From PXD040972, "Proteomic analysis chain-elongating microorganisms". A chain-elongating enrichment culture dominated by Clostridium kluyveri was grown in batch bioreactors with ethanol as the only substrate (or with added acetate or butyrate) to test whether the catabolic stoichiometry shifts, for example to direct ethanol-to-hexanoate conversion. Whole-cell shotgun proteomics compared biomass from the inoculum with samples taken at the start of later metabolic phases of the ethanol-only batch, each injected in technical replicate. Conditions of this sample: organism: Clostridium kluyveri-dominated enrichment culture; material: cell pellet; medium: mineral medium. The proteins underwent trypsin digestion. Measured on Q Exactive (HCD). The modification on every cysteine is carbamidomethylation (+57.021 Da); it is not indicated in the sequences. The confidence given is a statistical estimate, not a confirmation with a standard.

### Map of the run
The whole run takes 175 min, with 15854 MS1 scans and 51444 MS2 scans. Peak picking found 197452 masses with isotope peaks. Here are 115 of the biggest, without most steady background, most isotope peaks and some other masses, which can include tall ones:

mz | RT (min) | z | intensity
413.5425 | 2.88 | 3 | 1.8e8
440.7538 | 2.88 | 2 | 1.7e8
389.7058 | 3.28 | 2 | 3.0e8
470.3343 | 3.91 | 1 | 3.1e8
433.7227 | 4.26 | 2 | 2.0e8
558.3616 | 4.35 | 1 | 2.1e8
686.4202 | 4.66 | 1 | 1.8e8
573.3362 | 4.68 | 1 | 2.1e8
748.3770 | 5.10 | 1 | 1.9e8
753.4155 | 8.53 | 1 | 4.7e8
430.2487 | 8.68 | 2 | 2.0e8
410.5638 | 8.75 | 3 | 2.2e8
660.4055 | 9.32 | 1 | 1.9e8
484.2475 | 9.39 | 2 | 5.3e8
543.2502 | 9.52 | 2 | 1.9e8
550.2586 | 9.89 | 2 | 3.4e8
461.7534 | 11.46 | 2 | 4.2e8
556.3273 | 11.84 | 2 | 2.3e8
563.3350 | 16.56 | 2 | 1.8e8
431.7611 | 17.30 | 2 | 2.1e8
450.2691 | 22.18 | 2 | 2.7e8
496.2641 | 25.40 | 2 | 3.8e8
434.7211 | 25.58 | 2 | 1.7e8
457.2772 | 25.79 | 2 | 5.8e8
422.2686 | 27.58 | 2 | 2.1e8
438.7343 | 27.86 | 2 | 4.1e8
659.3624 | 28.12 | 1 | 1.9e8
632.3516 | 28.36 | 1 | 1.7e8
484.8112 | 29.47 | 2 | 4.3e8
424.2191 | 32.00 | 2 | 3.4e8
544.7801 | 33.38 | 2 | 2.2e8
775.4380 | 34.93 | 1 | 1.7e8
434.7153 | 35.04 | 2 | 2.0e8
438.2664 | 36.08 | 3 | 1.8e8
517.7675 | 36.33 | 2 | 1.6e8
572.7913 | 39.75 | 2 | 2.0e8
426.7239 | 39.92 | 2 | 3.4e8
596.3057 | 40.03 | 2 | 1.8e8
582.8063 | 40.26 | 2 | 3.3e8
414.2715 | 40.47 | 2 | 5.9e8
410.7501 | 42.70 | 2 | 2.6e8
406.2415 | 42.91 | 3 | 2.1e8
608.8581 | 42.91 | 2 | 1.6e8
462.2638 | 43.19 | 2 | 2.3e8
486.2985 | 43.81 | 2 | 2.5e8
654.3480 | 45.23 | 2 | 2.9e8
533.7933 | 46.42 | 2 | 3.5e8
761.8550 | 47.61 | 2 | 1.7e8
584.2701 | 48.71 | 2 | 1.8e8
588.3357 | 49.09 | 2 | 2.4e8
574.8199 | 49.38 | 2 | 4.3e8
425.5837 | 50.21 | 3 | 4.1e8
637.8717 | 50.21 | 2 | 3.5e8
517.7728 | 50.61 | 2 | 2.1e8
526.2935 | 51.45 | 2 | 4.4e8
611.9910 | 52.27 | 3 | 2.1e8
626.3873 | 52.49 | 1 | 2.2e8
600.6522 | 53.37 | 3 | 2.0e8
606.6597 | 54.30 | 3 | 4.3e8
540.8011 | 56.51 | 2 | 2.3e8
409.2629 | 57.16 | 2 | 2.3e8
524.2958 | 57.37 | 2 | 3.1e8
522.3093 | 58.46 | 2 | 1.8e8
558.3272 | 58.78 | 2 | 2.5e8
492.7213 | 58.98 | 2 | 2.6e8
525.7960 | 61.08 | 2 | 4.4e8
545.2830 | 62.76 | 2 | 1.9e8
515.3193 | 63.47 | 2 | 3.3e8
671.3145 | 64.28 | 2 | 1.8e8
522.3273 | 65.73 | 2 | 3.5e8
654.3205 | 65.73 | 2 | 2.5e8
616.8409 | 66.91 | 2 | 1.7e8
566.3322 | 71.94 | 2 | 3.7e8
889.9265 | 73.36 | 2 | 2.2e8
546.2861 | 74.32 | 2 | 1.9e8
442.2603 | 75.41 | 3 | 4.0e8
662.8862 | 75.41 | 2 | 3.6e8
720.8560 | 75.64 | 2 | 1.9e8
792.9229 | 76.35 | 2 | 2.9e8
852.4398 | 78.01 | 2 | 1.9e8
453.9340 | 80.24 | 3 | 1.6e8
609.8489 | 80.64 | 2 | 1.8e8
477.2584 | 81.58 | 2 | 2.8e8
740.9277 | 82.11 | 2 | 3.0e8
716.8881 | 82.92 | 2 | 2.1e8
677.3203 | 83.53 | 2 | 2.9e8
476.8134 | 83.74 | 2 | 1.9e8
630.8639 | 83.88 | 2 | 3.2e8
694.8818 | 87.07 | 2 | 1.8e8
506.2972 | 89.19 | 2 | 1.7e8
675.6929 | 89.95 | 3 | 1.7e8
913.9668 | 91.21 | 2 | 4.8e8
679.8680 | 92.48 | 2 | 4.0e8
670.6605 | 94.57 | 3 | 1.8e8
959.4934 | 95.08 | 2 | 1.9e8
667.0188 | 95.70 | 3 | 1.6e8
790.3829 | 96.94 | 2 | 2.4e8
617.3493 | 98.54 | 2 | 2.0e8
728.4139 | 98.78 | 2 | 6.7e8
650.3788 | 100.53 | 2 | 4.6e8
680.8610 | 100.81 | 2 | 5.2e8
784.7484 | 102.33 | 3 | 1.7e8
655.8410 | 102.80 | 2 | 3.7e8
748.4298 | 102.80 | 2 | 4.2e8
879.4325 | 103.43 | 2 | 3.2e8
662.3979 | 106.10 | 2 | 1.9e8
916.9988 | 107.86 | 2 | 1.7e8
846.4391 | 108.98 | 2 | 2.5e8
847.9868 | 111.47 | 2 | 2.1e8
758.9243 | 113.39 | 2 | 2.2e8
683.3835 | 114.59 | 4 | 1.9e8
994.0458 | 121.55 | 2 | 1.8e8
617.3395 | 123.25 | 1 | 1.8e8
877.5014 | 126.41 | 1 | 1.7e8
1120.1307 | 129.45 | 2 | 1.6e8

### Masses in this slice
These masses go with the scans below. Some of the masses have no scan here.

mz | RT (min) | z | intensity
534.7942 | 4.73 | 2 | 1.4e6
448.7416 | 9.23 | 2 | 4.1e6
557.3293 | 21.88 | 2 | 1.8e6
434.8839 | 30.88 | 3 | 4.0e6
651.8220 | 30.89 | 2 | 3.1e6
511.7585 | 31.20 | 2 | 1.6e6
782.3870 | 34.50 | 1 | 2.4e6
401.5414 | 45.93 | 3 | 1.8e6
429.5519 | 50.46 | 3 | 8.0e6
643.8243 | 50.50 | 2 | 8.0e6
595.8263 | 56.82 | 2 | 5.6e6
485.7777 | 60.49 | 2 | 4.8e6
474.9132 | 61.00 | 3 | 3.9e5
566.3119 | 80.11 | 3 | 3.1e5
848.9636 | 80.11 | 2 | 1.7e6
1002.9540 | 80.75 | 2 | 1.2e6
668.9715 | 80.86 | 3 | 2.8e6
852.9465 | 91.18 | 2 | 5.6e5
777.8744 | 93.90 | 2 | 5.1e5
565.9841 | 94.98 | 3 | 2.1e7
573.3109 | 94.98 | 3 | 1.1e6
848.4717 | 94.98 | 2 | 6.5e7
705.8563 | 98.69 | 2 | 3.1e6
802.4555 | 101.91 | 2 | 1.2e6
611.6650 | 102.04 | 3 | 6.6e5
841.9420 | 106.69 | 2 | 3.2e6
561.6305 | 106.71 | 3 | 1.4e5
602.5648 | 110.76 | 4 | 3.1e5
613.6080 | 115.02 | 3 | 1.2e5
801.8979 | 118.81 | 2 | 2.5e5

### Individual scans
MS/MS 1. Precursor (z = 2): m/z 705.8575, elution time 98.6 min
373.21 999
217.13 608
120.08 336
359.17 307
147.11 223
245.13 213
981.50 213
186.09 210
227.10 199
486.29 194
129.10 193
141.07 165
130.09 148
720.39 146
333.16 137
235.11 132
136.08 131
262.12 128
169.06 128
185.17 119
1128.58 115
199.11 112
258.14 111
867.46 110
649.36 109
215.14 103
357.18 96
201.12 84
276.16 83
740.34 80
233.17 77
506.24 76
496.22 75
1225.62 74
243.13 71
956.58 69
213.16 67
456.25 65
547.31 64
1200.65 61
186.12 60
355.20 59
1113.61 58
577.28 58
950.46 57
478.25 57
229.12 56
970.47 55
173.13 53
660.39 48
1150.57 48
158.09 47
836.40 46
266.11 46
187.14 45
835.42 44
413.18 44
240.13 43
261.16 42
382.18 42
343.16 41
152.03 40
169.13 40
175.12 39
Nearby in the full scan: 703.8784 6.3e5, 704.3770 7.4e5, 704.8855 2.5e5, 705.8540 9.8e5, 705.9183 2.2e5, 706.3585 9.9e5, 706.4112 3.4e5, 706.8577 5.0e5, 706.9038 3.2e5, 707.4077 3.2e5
Top candidate: ANPFNFAYLPEK - very strong
Peak annotations: Imm-F (120.08); y1-H2O (129.10); y1-NH3 (130.09); Imm-Y (136.08); y1 (147.11); a2 (158.09); b2-NH3 (169.06); b2 (186.09); PE-CO internal (199.11); PF-CO internal (217.13); PE internal (227.10); AY internal (235.11); PF internal (245.13); y2-H2O (258.14); FN internal (262.12); b3-NH3 (266.11); y2 (276.16); NFA internal (333.16); y3-H2O (355.20); NPF internal (359.17); y3 (373.21); FAY internal (382.18); b4-NH3 (413.18); y4 (486.29); NFAY internal (496.22); PFNF internal (506.24); PFNFA internal (577.28); y5 (649.36); y6 (720.39); PFNFAY internal (740.34); y7 (867.46); y8 (981.50); y9 (1128.58); y10 (1225.62)

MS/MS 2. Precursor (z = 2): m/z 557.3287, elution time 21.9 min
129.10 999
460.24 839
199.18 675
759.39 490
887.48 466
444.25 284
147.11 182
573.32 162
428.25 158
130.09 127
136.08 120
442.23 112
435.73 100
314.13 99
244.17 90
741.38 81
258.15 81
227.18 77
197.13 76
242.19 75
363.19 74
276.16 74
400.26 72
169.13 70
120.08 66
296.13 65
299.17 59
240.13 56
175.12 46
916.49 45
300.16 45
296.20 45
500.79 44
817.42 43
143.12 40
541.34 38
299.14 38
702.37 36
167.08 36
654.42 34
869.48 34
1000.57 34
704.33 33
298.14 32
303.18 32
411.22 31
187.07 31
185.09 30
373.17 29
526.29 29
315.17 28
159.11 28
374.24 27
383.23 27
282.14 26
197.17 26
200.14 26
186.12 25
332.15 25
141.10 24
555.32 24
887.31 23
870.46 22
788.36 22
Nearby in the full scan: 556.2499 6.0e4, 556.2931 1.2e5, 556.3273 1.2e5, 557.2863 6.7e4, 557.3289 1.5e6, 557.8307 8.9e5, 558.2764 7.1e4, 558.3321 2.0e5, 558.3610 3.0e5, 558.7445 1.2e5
Top candidate: IIKGEIPSEK - very strong
Peak annotations: y1-H2O (129.10); y1-NH3 (130.09); y1 (147.11); PS-H2O internal (167.08); PS internal (185.09); KG internal (186.12); GE internal (187.07); a2 (199.18); b2 (227.18); IK internal (242.19); y2-H2O (258.15); y2 (276.16); GEI-H2O internal (282.14); PSE-H2O internal (296.13); GEI internal (300.16); PSE internal (314.13); KGE internal (315.17); y3 (363.19); IKGE internal (428.25); y8-NH3++ (435.73); y4-H2O (442.23); y8++ (444.25); y4 (460.24); y9++ (500.79); b5 (541.34); y5-H2O (555.32); y5 (573.32); b6 (654.42); y6 (702.37); y7-H2O (741.38); y7 (759.39); y8-H2O (869.48); y8-NH3 (870.46); y8 (887.48); y9 (1000.57)

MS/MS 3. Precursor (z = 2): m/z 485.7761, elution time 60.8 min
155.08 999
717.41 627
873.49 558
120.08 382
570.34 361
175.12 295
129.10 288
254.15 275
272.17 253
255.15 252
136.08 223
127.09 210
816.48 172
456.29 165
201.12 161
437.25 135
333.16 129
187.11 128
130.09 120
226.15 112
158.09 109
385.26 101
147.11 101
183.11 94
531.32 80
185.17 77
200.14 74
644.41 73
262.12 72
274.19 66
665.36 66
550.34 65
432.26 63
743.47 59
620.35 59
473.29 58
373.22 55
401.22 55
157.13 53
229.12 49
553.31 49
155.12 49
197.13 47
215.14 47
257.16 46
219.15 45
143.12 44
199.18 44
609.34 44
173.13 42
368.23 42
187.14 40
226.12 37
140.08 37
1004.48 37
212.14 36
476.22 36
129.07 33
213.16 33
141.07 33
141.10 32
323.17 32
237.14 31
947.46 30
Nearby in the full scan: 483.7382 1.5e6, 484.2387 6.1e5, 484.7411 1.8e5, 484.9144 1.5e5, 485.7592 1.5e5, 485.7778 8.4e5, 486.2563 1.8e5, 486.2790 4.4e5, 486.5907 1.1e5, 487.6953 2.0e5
Top candidate: PGVFNALPR - very strong
Peak annotations: Imm-F (120.08); a2 (127.09); b2 (155.08); y1-NH3 (158.09); y1 (175.12); a3 (226.15); b3 (254.15); y2-NH3 (255.15); FN internal (262.12); y2 (272.17); FNA internal (333.16); y3-NH3 (368.23); a4 (373.22); y3 (385.26); b4 (401.22); y8++ (437.25); y4 (456.29); y5-NH3 (553.31); y5 (570.34); y6 (717.41); y7 (816.48); y8 (873.49)

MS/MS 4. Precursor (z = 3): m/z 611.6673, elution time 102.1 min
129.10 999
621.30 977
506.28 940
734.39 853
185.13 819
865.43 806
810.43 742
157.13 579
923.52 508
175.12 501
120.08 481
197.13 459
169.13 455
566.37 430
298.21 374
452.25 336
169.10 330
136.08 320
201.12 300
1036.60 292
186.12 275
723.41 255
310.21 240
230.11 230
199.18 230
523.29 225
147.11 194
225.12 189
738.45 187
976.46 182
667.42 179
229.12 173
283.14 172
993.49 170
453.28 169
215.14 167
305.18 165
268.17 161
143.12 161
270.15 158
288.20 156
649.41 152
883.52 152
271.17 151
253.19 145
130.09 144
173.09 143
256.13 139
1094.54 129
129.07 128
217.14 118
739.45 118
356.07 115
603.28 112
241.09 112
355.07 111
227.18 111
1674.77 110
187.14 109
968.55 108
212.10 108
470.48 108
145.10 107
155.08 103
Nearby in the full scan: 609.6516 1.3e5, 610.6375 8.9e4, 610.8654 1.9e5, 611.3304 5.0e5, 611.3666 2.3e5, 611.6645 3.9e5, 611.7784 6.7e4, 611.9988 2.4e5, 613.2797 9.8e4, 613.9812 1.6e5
Top candidate: AGKPVITATQMLDSMIR via the M+1 peak - very strong
Peak annotations: b2 (129.07); b4-NH3++ (169.10); y1 (175.12); y2-NH3 (271.17); y2 (288.20); PVI internal (310.21); b5 (453.28); y4 (506.28); b6 (566.37); y5 (621.30); b7-H2O (649.41); b7 (667.42); y6 (734.39); b8 (738.45); y7 (865.43); y8-NH3 (976.46); y8 (993.49); y9 (1094.54)

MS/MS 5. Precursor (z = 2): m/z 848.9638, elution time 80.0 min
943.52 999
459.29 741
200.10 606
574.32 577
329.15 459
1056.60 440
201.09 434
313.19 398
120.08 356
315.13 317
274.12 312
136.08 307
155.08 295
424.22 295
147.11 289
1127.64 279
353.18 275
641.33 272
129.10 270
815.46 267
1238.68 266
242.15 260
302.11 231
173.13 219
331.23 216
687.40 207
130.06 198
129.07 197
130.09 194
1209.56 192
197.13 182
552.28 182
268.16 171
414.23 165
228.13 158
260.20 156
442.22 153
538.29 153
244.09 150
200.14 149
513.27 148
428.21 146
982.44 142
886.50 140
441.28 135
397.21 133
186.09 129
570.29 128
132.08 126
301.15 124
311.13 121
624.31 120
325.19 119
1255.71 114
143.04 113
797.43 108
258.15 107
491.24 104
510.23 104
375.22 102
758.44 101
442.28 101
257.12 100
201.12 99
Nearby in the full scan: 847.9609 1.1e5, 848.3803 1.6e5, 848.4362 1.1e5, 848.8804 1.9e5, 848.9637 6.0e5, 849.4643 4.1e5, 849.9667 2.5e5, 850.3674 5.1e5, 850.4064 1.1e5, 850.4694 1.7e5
Top candidate: GAAEIQAIGAGALN[Deamidated]QAIK - very strong
Peak annotations: b2 (129.07); y1-H2O (129.10); y1-NH3 (130.09); y1 (147.11); GAG internal (186.09); b3 (200.10); AE internal (201.09); IQ internal (242.15); N[Deamidated]Q internal (244.09); GAGA internal (257.12); y2 (260.20); a4 (301.15); b4-H2O (311.13); IQA internal (313.19); N[Deamidated]QA internal (315.13); b4 (329.15); y3 (331.23); b5-H2O (424.22); ALN[Deamidated]Q internal (428.21); y4-H2O (441.28); y4 (459.29); b6-H2O (552.28); b6 (570.29); y5 (574.32); b7-NH3 (624.31); b7 (641.33); y6 (687.40); y7 (758.44); y8 (815.46); y9 (886.50); y10 (943.52); y11 (1056.60); y12 (1127.64); y13-NH3 (1238.68); y13 (1255.71)

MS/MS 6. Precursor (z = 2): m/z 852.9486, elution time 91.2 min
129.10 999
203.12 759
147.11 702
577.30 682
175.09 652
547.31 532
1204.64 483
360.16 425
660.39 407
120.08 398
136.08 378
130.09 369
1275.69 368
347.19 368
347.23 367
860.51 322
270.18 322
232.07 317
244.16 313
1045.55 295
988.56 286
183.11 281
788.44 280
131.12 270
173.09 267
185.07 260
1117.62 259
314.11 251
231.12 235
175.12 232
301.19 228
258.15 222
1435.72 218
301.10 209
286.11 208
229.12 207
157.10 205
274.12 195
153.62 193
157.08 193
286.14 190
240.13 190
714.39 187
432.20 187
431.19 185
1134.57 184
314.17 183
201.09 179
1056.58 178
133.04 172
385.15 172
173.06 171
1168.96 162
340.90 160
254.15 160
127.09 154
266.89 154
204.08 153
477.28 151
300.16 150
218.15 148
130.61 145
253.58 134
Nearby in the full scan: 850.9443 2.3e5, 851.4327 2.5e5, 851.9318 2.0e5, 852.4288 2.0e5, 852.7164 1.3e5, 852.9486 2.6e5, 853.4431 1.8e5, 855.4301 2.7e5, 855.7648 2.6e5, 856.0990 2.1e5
Top candidate: GVICASEQSIIAETVK - very strong
Peak annotations: a2 (129.10); y1-NH3 (130.09); Imm-C(cam) (133.04); y1 (147.11); b2 (157.10); b3 (270.18); IAE internal (314.17); y3 (347.23); y5 (547.31); y6 (660.39); y8 (860.51); y9 (988.56); y10 (1117.62); y11 (1204.64); y12 (1275.69); y13 (1435.72)

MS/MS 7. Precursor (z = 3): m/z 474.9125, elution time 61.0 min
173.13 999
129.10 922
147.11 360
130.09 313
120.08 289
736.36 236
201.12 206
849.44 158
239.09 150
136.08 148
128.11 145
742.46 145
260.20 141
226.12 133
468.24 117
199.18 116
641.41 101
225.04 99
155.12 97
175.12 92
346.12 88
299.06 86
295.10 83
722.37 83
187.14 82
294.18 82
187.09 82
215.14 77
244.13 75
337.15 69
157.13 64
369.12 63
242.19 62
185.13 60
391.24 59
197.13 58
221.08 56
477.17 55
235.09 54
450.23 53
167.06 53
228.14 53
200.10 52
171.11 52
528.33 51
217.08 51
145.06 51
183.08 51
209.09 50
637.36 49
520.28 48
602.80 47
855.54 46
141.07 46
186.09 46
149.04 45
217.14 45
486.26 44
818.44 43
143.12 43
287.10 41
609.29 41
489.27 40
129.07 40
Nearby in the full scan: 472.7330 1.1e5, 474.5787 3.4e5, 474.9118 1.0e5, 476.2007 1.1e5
Top candidate: TVEDKLSEEMLK via the M+1 peak - very strong
Peak annotations: y1-H2O (129.10); y1-NH3 (130.09); y1 (147.11); a2 (173.13); b2 (201.12); y2-H2O (242.19); y2 (260.20); SEE internal (346.12); y3 (391.24); SEEM internal (477.17); EDKL internal (486.26); y8++ (489.27); y4 (520.28); y6 (736.36); y7 (849.44)

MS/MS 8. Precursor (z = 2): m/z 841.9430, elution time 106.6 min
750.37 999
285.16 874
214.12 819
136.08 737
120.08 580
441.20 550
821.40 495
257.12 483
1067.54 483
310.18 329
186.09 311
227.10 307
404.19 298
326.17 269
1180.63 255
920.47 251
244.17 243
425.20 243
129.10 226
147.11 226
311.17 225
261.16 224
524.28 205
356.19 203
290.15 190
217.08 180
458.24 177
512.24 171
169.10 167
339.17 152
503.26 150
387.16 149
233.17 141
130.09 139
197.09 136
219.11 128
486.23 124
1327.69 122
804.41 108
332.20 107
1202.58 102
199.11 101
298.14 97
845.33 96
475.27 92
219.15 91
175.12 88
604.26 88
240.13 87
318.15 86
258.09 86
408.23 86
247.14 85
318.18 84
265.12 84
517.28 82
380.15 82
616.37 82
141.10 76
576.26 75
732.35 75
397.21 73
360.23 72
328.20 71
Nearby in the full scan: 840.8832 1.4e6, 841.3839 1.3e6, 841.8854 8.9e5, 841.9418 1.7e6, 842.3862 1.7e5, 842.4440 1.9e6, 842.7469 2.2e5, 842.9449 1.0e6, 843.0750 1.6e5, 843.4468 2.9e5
Top candidate: VNAAFIFVAPEVDYK - very strong
Peak annotations: Imm-F (120.08); y1-H2O (129.10); y1-NH3 (130.09); Imm-Y (136.08); AP-CO internal (141.10); y1 (147.11); AP internal (169.10); NA internal (186.09); b2-NH3 (197.09); PE-CO internal (199.11); b2 (214.12); AF internal (219.11); FV-CO internal (219.15); PE internal (227.10); FI-CO internal (233.17); FV internal (247.14); NAA internal (257.12); FI internal (261.16); b3 (285.16); AAF internal (290.15); APE internal (298.14); y2 (310.18); FVA internal (318.18); PEV internal (326.17); a4 (328.20); AFI internal (332.20); b4-NH3 (339.17); b4 (356.19); IFV internal (360.23); VAPE internal (397.21); NAAF internal (404.19); FIF internal (408.23); y3 (425.20); PEVD internal (441.20); a5 (475.27); b5-NH3 (486.23); b5 (503.26); y4 (524.28); PEVDY internal (604.26); y6-H2O (732.35); y6 (750.37); y7 (821.40); y8 (920.47); y9 (1067.54); y10 (1180.63); y11 (1327.69)

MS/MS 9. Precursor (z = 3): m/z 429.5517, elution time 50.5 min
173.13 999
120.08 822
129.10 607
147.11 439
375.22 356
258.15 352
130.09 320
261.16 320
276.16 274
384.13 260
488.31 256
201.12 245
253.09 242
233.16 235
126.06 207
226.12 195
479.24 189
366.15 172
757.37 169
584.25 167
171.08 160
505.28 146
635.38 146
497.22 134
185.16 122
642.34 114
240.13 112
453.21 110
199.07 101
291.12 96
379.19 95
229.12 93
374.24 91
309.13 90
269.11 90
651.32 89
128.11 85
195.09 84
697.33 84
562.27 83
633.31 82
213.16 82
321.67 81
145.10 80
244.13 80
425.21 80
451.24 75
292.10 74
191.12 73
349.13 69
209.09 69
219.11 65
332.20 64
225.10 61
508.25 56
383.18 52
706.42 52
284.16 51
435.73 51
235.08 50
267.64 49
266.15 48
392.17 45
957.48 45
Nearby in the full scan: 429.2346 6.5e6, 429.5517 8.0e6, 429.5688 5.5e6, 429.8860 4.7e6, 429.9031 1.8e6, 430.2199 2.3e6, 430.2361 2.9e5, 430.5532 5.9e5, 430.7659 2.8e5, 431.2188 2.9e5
Top candidate: ESISIDHMINK - very strong
Peak annotations: y1-H2O (129.10); y1-NH3 (130.09); y1 (147.11); b2-H2O (199.07); y2-NH3 (244.13); y2 (261.16); y5++ (321.67); y3 (374.24); y6++ (379.19); DHM internal (384.13); y7++ (435.73); SIDH internal (453.21); y8++ (479.24); IDHM internal (497.22); y4 (505.28); y5 (642.34); y6 (757.37); y8 (957.48)

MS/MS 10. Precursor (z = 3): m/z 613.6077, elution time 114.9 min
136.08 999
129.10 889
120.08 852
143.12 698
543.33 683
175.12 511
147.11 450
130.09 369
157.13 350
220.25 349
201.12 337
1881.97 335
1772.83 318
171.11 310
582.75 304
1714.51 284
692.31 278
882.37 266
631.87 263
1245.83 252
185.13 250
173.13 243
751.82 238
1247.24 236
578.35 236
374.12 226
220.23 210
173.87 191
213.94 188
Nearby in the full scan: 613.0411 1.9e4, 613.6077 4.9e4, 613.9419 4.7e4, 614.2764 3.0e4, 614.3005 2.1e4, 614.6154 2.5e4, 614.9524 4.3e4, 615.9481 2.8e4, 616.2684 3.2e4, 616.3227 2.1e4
Top candidate: none found

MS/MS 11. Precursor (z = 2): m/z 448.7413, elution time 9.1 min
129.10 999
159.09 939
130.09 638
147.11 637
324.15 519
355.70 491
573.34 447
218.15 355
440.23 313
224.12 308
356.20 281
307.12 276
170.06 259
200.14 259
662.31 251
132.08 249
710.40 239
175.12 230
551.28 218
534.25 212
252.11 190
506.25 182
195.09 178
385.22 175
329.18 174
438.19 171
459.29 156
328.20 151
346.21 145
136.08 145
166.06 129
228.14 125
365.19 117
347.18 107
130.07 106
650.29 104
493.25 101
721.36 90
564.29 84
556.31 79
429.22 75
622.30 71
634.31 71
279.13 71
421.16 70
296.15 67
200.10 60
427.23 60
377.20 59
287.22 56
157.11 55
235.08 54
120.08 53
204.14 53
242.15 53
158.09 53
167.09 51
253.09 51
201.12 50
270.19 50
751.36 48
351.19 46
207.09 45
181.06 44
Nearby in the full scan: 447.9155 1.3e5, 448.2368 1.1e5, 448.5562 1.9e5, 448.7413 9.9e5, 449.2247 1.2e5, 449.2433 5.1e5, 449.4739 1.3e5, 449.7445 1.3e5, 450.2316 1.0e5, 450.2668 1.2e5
Top candidate: WHNIQAK - very strong
Peak annotations: y1-H2O (129.10); y1-NH3 (130.09); y1 (147.11); Imm-W (159.09); QA internal (200.10); y2-H2O (200.14); y2-NH3 (201.12); y2 (218.15); NI internal (228.14); IQ internal (242.15); HN internal (252.11); a2 (296.15); b2 (324.15); y3-H2O (328.20); y3-NH3 (329.18); y3 (346.21); y6++ (355.70); HNI internal (365.19); b3-NH3 (421.16); NIQA internal (427.23); b3 (438.19); precursor-NH3++ (440.23); y4 (459.29); HNIQ internal (493.25); b4-NH3 (534.25); b4 (551.28); y5-NH3 (556.31); y5 (573.34); b5-NH3 (662.31); y6 (710.40)

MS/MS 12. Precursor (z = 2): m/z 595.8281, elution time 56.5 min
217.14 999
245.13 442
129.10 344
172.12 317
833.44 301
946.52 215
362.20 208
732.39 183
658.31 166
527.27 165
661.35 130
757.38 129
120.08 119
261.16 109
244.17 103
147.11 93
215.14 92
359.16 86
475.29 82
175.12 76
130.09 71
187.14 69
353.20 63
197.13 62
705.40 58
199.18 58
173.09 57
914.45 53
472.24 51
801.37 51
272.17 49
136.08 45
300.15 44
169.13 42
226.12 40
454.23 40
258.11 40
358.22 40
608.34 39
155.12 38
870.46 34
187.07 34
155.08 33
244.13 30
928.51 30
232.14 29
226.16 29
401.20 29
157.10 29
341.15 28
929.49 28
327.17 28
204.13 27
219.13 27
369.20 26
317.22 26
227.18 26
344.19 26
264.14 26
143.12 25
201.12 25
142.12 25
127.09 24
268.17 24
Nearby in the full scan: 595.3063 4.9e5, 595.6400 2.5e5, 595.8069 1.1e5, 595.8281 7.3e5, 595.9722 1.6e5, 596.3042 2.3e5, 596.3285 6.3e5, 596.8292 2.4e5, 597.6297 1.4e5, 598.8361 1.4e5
Top candidate: MLITAGEITNK - very strong
Peak annotations: y1-H2O (129.10); y1-NH3 (130.09); y1 (147.11); TA-H2O internal (155.08); TA internal (173.09); GE internal (187.07); IT-CO internal (187.14); IT-H2O internal (197.13); LI-CO internal (199.18); IT internal (215.14); a2 (217.14); LI internal (227.18); y2-NH3 (244.13); b2 (245.13); AGE internal (258.11); y2 (261.16); GEI internal (300.15); y3-H2O (344.19); b3 (358.22); TAGE internal (359.16); y3 (362.20); GEIT internal (401.20); y4 (475.29); y6 (661.35); y7 (732.39); y8 (833.44); y9-H2O (928.51); y9-NH3 (929.49); y9 (946.52)

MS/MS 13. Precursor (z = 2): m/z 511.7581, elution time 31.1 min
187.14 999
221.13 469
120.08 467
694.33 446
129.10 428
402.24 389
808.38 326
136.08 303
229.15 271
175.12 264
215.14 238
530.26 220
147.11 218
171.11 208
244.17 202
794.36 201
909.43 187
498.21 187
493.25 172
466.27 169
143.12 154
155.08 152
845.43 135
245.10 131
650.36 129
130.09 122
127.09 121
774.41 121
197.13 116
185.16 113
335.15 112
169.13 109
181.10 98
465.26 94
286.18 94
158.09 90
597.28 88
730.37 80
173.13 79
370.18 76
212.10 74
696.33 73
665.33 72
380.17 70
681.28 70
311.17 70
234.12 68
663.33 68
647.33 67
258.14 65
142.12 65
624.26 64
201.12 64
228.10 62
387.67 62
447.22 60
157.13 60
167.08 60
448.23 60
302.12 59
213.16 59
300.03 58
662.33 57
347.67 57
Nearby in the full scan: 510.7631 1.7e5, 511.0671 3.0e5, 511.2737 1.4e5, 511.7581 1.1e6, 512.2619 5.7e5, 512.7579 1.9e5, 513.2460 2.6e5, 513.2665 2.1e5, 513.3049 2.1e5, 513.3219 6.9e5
Top candidate: LGANHPM[Oxidation]GPL - moderate
Peak annotations: a2 (143.12); b2 (171.11); y2 (229.15); y3 (286.18); a5 (465.26); y5-CH4SO (466.27); b5 (493.25); y5 (530.26); b8-CH4SO (730.37); b8 (794.36); y9-CH4SO (845.43); y9 (909.43)

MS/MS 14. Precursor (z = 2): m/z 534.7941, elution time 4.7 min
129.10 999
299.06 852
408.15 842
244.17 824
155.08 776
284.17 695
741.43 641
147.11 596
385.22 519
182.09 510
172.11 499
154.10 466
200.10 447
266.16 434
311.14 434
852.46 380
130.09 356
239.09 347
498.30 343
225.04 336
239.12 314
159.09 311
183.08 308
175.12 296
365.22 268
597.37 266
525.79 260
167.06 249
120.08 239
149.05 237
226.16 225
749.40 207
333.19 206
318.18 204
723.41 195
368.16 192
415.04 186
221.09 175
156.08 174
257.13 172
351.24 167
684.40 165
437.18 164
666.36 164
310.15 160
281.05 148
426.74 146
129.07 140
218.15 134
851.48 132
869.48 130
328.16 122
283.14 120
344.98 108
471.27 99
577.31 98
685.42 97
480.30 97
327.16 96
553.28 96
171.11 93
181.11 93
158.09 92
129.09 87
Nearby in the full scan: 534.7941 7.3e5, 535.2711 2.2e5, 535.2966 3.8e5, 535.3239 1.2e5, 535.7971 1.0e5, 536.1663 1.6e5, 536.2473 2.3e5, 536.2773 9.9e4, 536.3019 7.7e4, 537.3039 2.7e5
Top candidate: QAQGSVLTHK - very strong
Peak annotations: y1-H2O (129.10); y1-NH3 (130.09); y1 (147.11); a2 (172.11); b2-H2O (182.09); b2-NH3 (183.08); b2 (200.10); TH internal (239.12); AQG internal (257.13); y2-H2O (266.16); y2 (284.17); b3-H2O (310.15); b3-NH3 (311.14); b3 (328.16); b4-NH3 (368.16); y3 (385.22); y8-NH3++ (426.74); y4-H2O (480.30); precursor-H2O++ (525.79); b6-H2O (553.28); y5 (597.37); b7-H2O (666.36); y6 (684.40); y7 (741.43); y8-H2O (851.48); y8-NH3 (852.46); y8 (869.48)

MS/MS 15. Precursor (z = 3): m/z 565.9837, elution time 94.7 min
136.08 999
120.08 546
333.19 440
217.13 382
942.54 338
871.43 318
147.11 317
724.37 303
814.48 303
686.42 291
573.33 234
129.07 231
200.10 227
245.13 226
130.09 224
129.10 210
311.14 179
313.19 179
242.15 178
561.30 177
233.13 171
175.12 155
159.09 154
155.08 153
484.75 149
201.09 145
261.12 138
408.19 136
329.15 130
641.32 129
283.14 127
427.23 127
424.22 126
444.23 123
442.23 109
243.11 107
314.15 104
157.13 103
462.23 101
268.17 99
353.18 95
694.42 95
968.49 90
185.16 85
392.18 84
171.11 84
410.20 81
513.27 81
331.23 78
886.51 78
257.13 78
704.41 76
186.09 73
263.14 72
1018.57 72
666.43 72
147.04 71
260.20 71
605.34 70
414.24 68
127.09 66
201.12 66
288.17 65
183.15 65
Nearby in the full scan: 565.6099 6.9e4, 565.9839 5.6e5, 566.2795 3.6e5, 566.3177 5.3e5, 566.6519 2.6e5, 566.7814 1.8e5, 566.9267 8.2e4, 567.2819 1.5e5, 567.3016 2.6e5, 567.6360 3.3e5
Relative to scan 5, this peptide measures about 0.98 Da lighter. Shared peaks include scan 5's b2, b3, b4, b7, y1, y2 and y3. Shifted by that mass: that scan's y5 to 573.33, y6 to 686.42, y8 to 814.48, y10 to 942.54.
Top candidate: GAAEIQAIGAGALNQAIK - very strong
Peak annotations: b2 (129.07); y1-H2O (129.10); y1-NH3 (130.09); y1 (147.11); GAG internal (186.09); b3 (200.10); AIG internal (242.15); GAGA internal (257.13); y2 (260.20); b4-H2O (311.14); IQA internal (313.19); NQA internal (314.15); b4 (329.15); y3 (331.23); a5 (414.24); b5-H2O (424.22); ALNQ internal (427.23); b5 (442.23); y5 (573.33); b7 (641.32); y6 (686.42); y8 (814.48); y10 (942.54)

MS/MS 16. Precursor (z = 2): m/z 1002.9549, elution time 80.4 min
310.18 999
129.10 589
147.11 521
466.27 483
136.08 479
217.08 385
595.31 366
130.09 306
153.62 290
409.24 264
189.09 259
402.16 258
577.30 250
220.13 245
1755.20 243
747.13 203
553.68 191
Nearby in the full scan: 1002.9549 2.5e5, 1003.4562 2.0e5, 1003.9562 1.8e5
Top candidate: DTSDATDNAKDYIEGVYK - strong
Peak annotations: y1-H2O (129.10); y1-NH3 (130.09); Imm-Y (136.08); y1 (147.11); a2 (189.09); b2 (217.08); y2 (310.18); y3 (409.24); y4 (466.27); y5-H2O (577.30); y5 (595.31)

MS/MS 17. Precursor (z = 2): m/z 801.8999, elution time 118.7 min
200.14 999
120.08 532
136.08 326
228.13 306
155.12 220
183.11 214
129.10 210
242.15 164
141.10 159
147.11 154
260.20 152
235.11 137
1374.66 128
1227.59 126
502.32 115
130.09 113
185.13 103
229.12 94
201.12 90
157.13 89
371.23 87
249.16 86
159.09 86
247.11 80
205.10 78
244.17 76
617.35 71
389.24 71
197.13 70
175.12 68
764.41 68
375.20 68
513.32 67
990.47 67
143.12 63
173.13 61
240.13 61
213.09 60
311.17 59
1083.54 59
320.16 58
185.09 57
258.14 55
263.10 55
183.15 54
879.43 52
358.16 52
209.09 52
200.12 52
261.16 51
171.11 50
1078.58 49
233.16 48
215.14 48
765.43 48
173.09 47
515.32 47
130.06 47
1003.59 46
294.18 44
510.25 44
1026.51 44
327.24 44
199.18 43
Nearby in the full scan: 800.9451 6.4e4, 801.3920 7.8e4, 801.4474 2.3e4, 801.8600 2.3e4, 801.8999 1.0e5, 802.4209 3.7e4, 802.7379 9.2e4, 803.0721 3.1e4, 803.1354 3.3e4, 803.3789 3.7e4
Top candidate: NIFGSGFDFDIEIK via the M+1 peak - very strong
Peak annotations: Imm-F (120.08); y1-H2O (129.10); y1-NH3 (130.09); y1 (147.11); a2 (200.14); DI-CO internal (201.12); FG internal (205.10); b2 (228.13); DI internal (229.12); IF-CO internal (233.16); FD-CO internal (235.11); y2 (260.20); IF internal (261.16); FD internal (263.10); DIE internal (358.16); y3-H2O (371.23); b3 (375.20); y3 (389.24); y4 (502.32); y5 (617.35); y6 (764.41); y8 (1026.51); y9 (1083.54); y11 (1227.59); y12 (1374.66)

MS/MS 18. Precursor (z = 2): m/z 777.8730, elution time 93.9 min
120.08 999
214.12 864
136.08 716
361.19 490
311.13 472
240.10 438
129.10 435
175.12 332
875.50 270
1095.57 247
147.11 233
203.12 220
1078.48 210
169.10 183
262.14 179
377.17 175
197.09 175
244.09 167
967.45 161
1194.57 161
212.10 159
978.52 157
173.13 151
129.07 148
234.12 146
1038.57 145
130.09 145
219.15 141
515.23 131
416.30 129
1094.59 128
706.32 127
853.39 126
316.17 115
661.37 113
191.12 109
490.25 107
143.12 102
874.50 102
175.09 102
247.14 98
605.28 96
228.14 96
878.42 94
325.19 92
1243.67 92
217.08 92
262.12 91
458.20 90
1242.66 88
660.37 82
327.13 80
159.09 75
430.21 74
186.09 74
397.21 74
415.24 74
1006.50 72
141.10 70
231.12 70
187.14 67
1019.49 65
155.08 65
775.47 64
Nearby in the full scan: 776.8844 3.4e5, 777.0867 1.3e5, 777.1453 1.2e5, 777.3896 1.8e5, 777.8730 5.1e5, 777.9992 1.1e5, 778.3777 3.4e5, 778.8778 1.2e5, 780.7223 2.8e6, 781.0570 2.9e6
Top candidate: VNFVQNFTDIDDK - very strong
Peak annotations: Imm-F (120.08); y1-H2O (129.10); y1-NH3 (130.09); y1 (147.11); b2-NH3 (197.09); b2 (214.12); y2 (262.14); b3 (361.19); y3 (377.17); y4 (490.25); y5 (605.28); y6 (706.32); y7 (853.39); y8 (967.45); y9-NH3 (1078.48); y10 (1194.57)

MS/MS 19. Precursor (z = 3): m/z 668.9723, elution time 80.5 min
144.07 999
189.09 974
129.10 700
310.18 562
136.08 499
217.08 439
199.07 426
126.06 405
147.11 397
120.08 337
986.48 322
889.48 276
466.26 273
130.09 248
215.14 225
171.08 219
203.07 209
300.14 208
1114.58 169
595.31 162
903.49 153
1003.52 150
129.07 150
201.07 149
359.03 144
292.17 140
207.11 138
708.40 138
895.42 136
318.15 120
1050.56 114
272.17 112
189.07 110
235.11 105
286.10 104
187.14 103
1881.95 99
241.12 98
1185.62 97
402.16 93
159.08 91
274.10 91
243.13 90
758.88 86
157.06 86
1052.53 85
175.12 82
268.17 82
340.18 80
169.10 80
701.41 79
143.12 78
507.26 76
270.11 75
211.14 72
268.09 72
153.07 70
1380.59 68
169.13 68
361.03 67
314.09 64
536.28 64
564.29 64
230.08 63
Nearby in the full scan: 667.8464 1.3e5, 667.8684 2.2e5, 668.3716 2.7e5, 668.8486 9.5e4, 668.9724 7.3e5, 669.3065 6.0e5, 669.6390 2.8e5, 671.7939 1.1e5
The same neutral mass as scan 16, in a different charge state and at about the same time. Recurring here: scan 16's b2, y1, y2, y4 and y5.
Top candidate: DTSDATDNAKDYIEGVYK - very strong
Peak annotations: y1-H2O (129.10); y1-NH3 (130.09); Imm-Y (136.08); y1 (147.11); a2 (189.09); b2-H2O (199.07); b2 (217.08); SDA internal (274.10); b3-H2O (286.10); y2-H2O (292.17); y2 (310.18); ATDN internal (402.16); y4 (466.26); y5 (595.31); y6 (708.40); y8 (986.48); y9 (1114.58); y10 (1185.62)

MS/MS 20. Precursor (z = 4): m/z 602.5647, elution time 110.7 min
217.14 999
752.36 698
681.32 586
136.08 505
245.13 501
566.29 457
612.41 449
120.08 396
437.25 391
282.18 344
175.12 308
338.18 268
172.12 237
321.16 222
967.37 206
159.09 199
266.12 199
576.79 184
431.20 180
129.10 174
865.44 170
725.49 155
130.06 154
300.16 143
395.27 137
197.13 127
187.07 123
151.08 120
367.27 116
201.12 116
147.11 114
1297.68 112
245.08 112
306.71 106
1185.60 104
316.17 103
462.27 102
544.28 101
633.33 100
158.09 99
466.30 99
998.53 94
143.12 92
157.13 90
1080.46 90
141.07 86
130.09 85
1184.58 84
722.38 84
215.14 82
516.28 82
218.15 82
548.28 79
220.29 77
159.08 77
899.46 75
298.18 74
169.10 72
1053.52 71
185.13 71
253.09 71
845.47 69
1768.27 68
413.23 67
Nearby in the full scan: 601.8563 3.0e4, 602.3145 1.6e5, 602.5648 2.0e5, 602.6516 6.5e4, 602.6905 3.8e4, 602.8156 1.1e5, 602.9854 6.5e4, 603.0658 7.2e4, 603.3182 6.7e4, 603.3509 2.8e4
Top candidate: MLADIVKEHDLYLIADEVYR via the M+1 peak - very strong
Peak annotations: Imm-Y (136.08); LA-CO internal (157.13); y1-NH3 (158.09); AD-CO internal (159.08); y1 (175.12); LA internal (185.13); AD internal (187.07); a2 (217.14); DE internal (245.08); b2 (245.13); HD internal (253.09); LAD internal (300.16); b3 (316.17); y2-NH3 (321.16); y2 (338.18); b4 (431.20); y3 (437.25); a5 (516.28); b5 (544.28); y4-H2O (548.28); y4 (566.29); b10++ (576.79); b11++ (633.33); y5 (681.32); y6 (752.36); y7 (865.44)

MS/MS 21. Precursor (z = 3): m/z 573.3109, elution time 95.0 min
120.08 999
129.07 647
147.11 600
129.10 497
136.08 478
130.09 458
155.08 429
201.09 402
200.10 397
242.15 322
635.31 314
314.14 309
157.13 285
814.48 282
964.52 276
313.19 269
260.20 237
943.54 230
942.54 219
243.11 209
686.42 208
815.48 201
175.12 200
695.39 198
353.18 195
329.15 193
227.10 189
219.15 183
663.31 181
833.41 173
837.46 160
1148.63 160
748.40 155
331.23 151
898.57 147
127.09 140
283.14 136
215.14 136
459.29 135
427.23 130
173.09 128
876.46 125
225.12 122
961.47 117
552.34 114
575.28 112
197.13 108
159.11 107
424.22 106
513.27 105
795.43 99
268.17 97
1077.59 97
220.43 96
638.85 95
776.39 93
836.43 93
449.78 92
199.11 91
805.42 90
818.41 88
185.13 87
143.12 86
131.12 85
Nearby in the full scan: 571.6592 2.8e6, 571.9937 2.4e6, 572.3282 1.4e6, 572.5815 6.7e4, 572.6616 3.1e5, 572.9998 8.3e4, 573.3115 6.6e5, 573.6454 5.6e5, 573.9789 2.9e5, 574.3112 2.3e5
Top candidate: unidentified

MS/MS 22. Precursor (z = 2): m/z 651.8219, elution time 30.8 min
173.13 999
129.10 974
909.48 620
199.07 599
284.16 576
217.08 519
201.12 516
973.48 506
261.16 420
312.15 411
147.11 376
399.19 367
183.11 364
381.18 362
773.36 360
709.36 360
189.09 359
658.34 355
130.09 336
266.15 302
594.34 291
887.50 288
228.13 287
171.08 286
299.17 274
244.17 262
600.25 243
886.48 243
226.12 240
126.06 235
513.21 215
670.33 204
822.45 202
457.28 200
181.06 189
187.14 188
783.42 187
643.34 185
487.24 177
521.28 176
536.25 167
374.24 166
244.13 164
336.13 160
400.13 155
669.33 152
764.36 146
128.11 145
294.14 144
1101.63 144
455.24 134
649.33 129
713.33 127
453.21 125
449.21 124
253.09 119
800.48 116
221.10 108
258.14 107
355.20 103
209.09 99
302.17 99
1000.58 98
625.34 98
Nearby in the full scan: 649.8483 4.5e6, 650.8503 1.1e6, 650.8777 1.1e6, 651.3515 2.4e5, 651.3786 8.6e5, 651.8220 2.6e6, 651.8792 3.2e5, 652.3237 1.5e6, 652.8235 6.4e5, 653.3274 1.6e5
Against scan 9, the neutral mass is about 16.00 Da heavier. Recurring here: scan 9's y1, y2 and y3. Moved by the same mass, divided by the ion's charge: scan 9's y4 to 521.28, y5 to 658.34, y6 to 773.36, y8 to 973.48, y8++ to 487.24.
Top candidate: ESISIDHM[Oxidation]INK - very strong
Peak annotations: y1-H2O (129.10); y1-NH3 (130.09); y1 (147.11); a2 (189.09); b2-H2O (199.07); b2 (217.08); y2-NH3 (244.13); y2 (261.16); a3 (302.17); b3-H2O (312.15); y3 (374.24); b4-H2O (399.19); DHM[Oxidation] internal (400.13); SIDH internal (453.21); y8-CH4SO++ (455.24); y4-CH4SO (457.28); y8++ (487.24); IDHM[Oxidation] internal (513.21); y4 (521.28); y5-CH4SO (594.34); y5 (658.34); y6-CH4SO (709.36); b7-H2O (764.36); y6 (773.36); y7-CH4SO (822.45); y8-CH4SO (909.48); y8 (973.48)

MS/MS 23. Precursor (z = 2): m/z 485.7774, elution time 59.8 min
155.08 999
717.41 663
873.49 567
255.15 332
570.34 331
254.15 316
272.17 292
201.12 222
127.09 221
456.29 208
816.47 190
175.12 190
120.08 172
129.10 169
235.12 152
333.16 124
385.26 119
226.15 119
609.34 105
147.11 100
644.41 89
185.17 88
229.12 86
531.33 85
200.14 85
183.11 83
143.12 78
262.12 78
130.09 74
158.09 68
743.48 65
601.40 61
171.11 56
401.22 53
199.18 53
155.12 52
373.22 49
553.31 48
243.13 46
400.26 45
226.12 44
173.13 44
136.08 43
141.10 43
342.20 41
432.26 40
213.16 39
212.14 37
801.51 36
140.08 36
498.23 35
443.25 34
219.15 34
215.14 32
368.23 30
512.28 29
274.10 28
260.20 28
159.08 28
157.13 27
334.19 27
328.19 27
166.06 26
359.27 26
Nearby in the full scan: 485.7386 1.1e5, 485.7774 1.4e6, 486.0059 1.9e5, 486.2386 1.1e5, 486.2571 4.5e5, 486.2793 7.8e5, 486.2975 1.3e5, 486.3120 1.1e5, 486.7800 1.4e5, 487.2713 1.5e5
Same precursor as scan 3. Recurring here: that scan's y1, y2, y3, y4, y5, y6, y7 and y8.
Top candidate: PGVFNALPR - very strong
Peak annotations: Imm-F (120.08); a2 (127.09); b2 (155.08); y1-NH3 (158.09); y1 (175.12); a3 (226.15); b3 (254.15); y2-NH3 (255.15); FN internal (262.12); y2 (272.17); FNA internal (333.16); y3-NH3 (368.23); a4 (373.22); y3 (385.26); b4 (401.22); y4 (456.29); b5-NH3 (498.23); y5-NH3 (553.31); y5 (570.34); y6 (717.41); y7 (816.47); y8 (873.49)

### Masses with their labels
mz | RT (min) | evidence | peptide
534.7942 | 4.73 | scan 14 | QAQGSVLTHK
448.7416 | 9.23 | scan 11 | WHNIQAK
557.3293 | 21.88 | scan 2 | IIKGEIPSEK
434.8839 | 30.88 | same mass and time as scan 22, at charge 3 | ESISIDHM[Oxidation]INK
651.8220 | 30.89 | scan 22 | ESISIDHM[Oxidation]INK
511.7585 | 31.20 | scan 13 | LGANHPM[Oxidation]GPL (uncertain)
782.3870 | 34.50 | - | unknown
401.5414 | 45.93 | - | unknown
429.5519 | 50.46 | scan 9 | ESISIDHMINK
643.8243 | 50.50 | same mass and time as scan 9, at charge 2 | ESISIDHMINK
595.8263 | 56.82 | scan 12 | MLITAGEITNK
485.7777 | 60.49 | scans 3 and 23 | PGVFNALPR
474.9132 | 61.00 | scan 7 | TVEDKLSEEMLK via the M+1 peak
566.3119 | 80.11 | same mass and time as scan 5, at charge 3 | GAAEIQAIGAGALN[Deamidated]QAIK
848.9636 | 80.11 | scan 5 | GAAEIQAIGAGALN[Deamidated]QAIK
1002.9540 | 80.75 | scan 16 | DTSDATDNAKDYIEGVYK
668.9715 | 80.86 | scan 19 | DTSDATDNAKDYIEGVYK
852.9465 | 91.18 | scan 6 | GVICASEQSIIAETVK
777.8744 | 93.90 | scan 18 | VNFVQNFTDIDDK
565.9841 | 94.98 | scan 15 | GAAEIQAIGAGALNQAIK
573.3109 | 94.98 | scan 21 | unknown
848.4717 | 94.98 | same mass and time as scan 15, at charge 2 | GAAEIQAIGAGALNQAIK
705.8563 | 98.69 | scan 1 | ANPFNFAYLPEK
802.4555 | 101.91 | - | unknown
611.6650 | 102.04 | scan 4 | AGKPVITATQMLDSMIR via the M+1 peak
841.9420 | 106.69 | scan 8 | VNAAFIFVAPEVDYK
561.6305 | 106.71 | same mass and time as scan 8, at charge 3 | VNAAFIFVAPEVDYK
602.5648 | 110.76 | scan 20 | MLADIVKEHDLYLIADEVYR via the M+1 peak
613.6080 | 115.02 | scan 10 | unknown
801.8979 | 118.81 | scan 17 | NIFGSGFDFDIEIK via the M+1 peak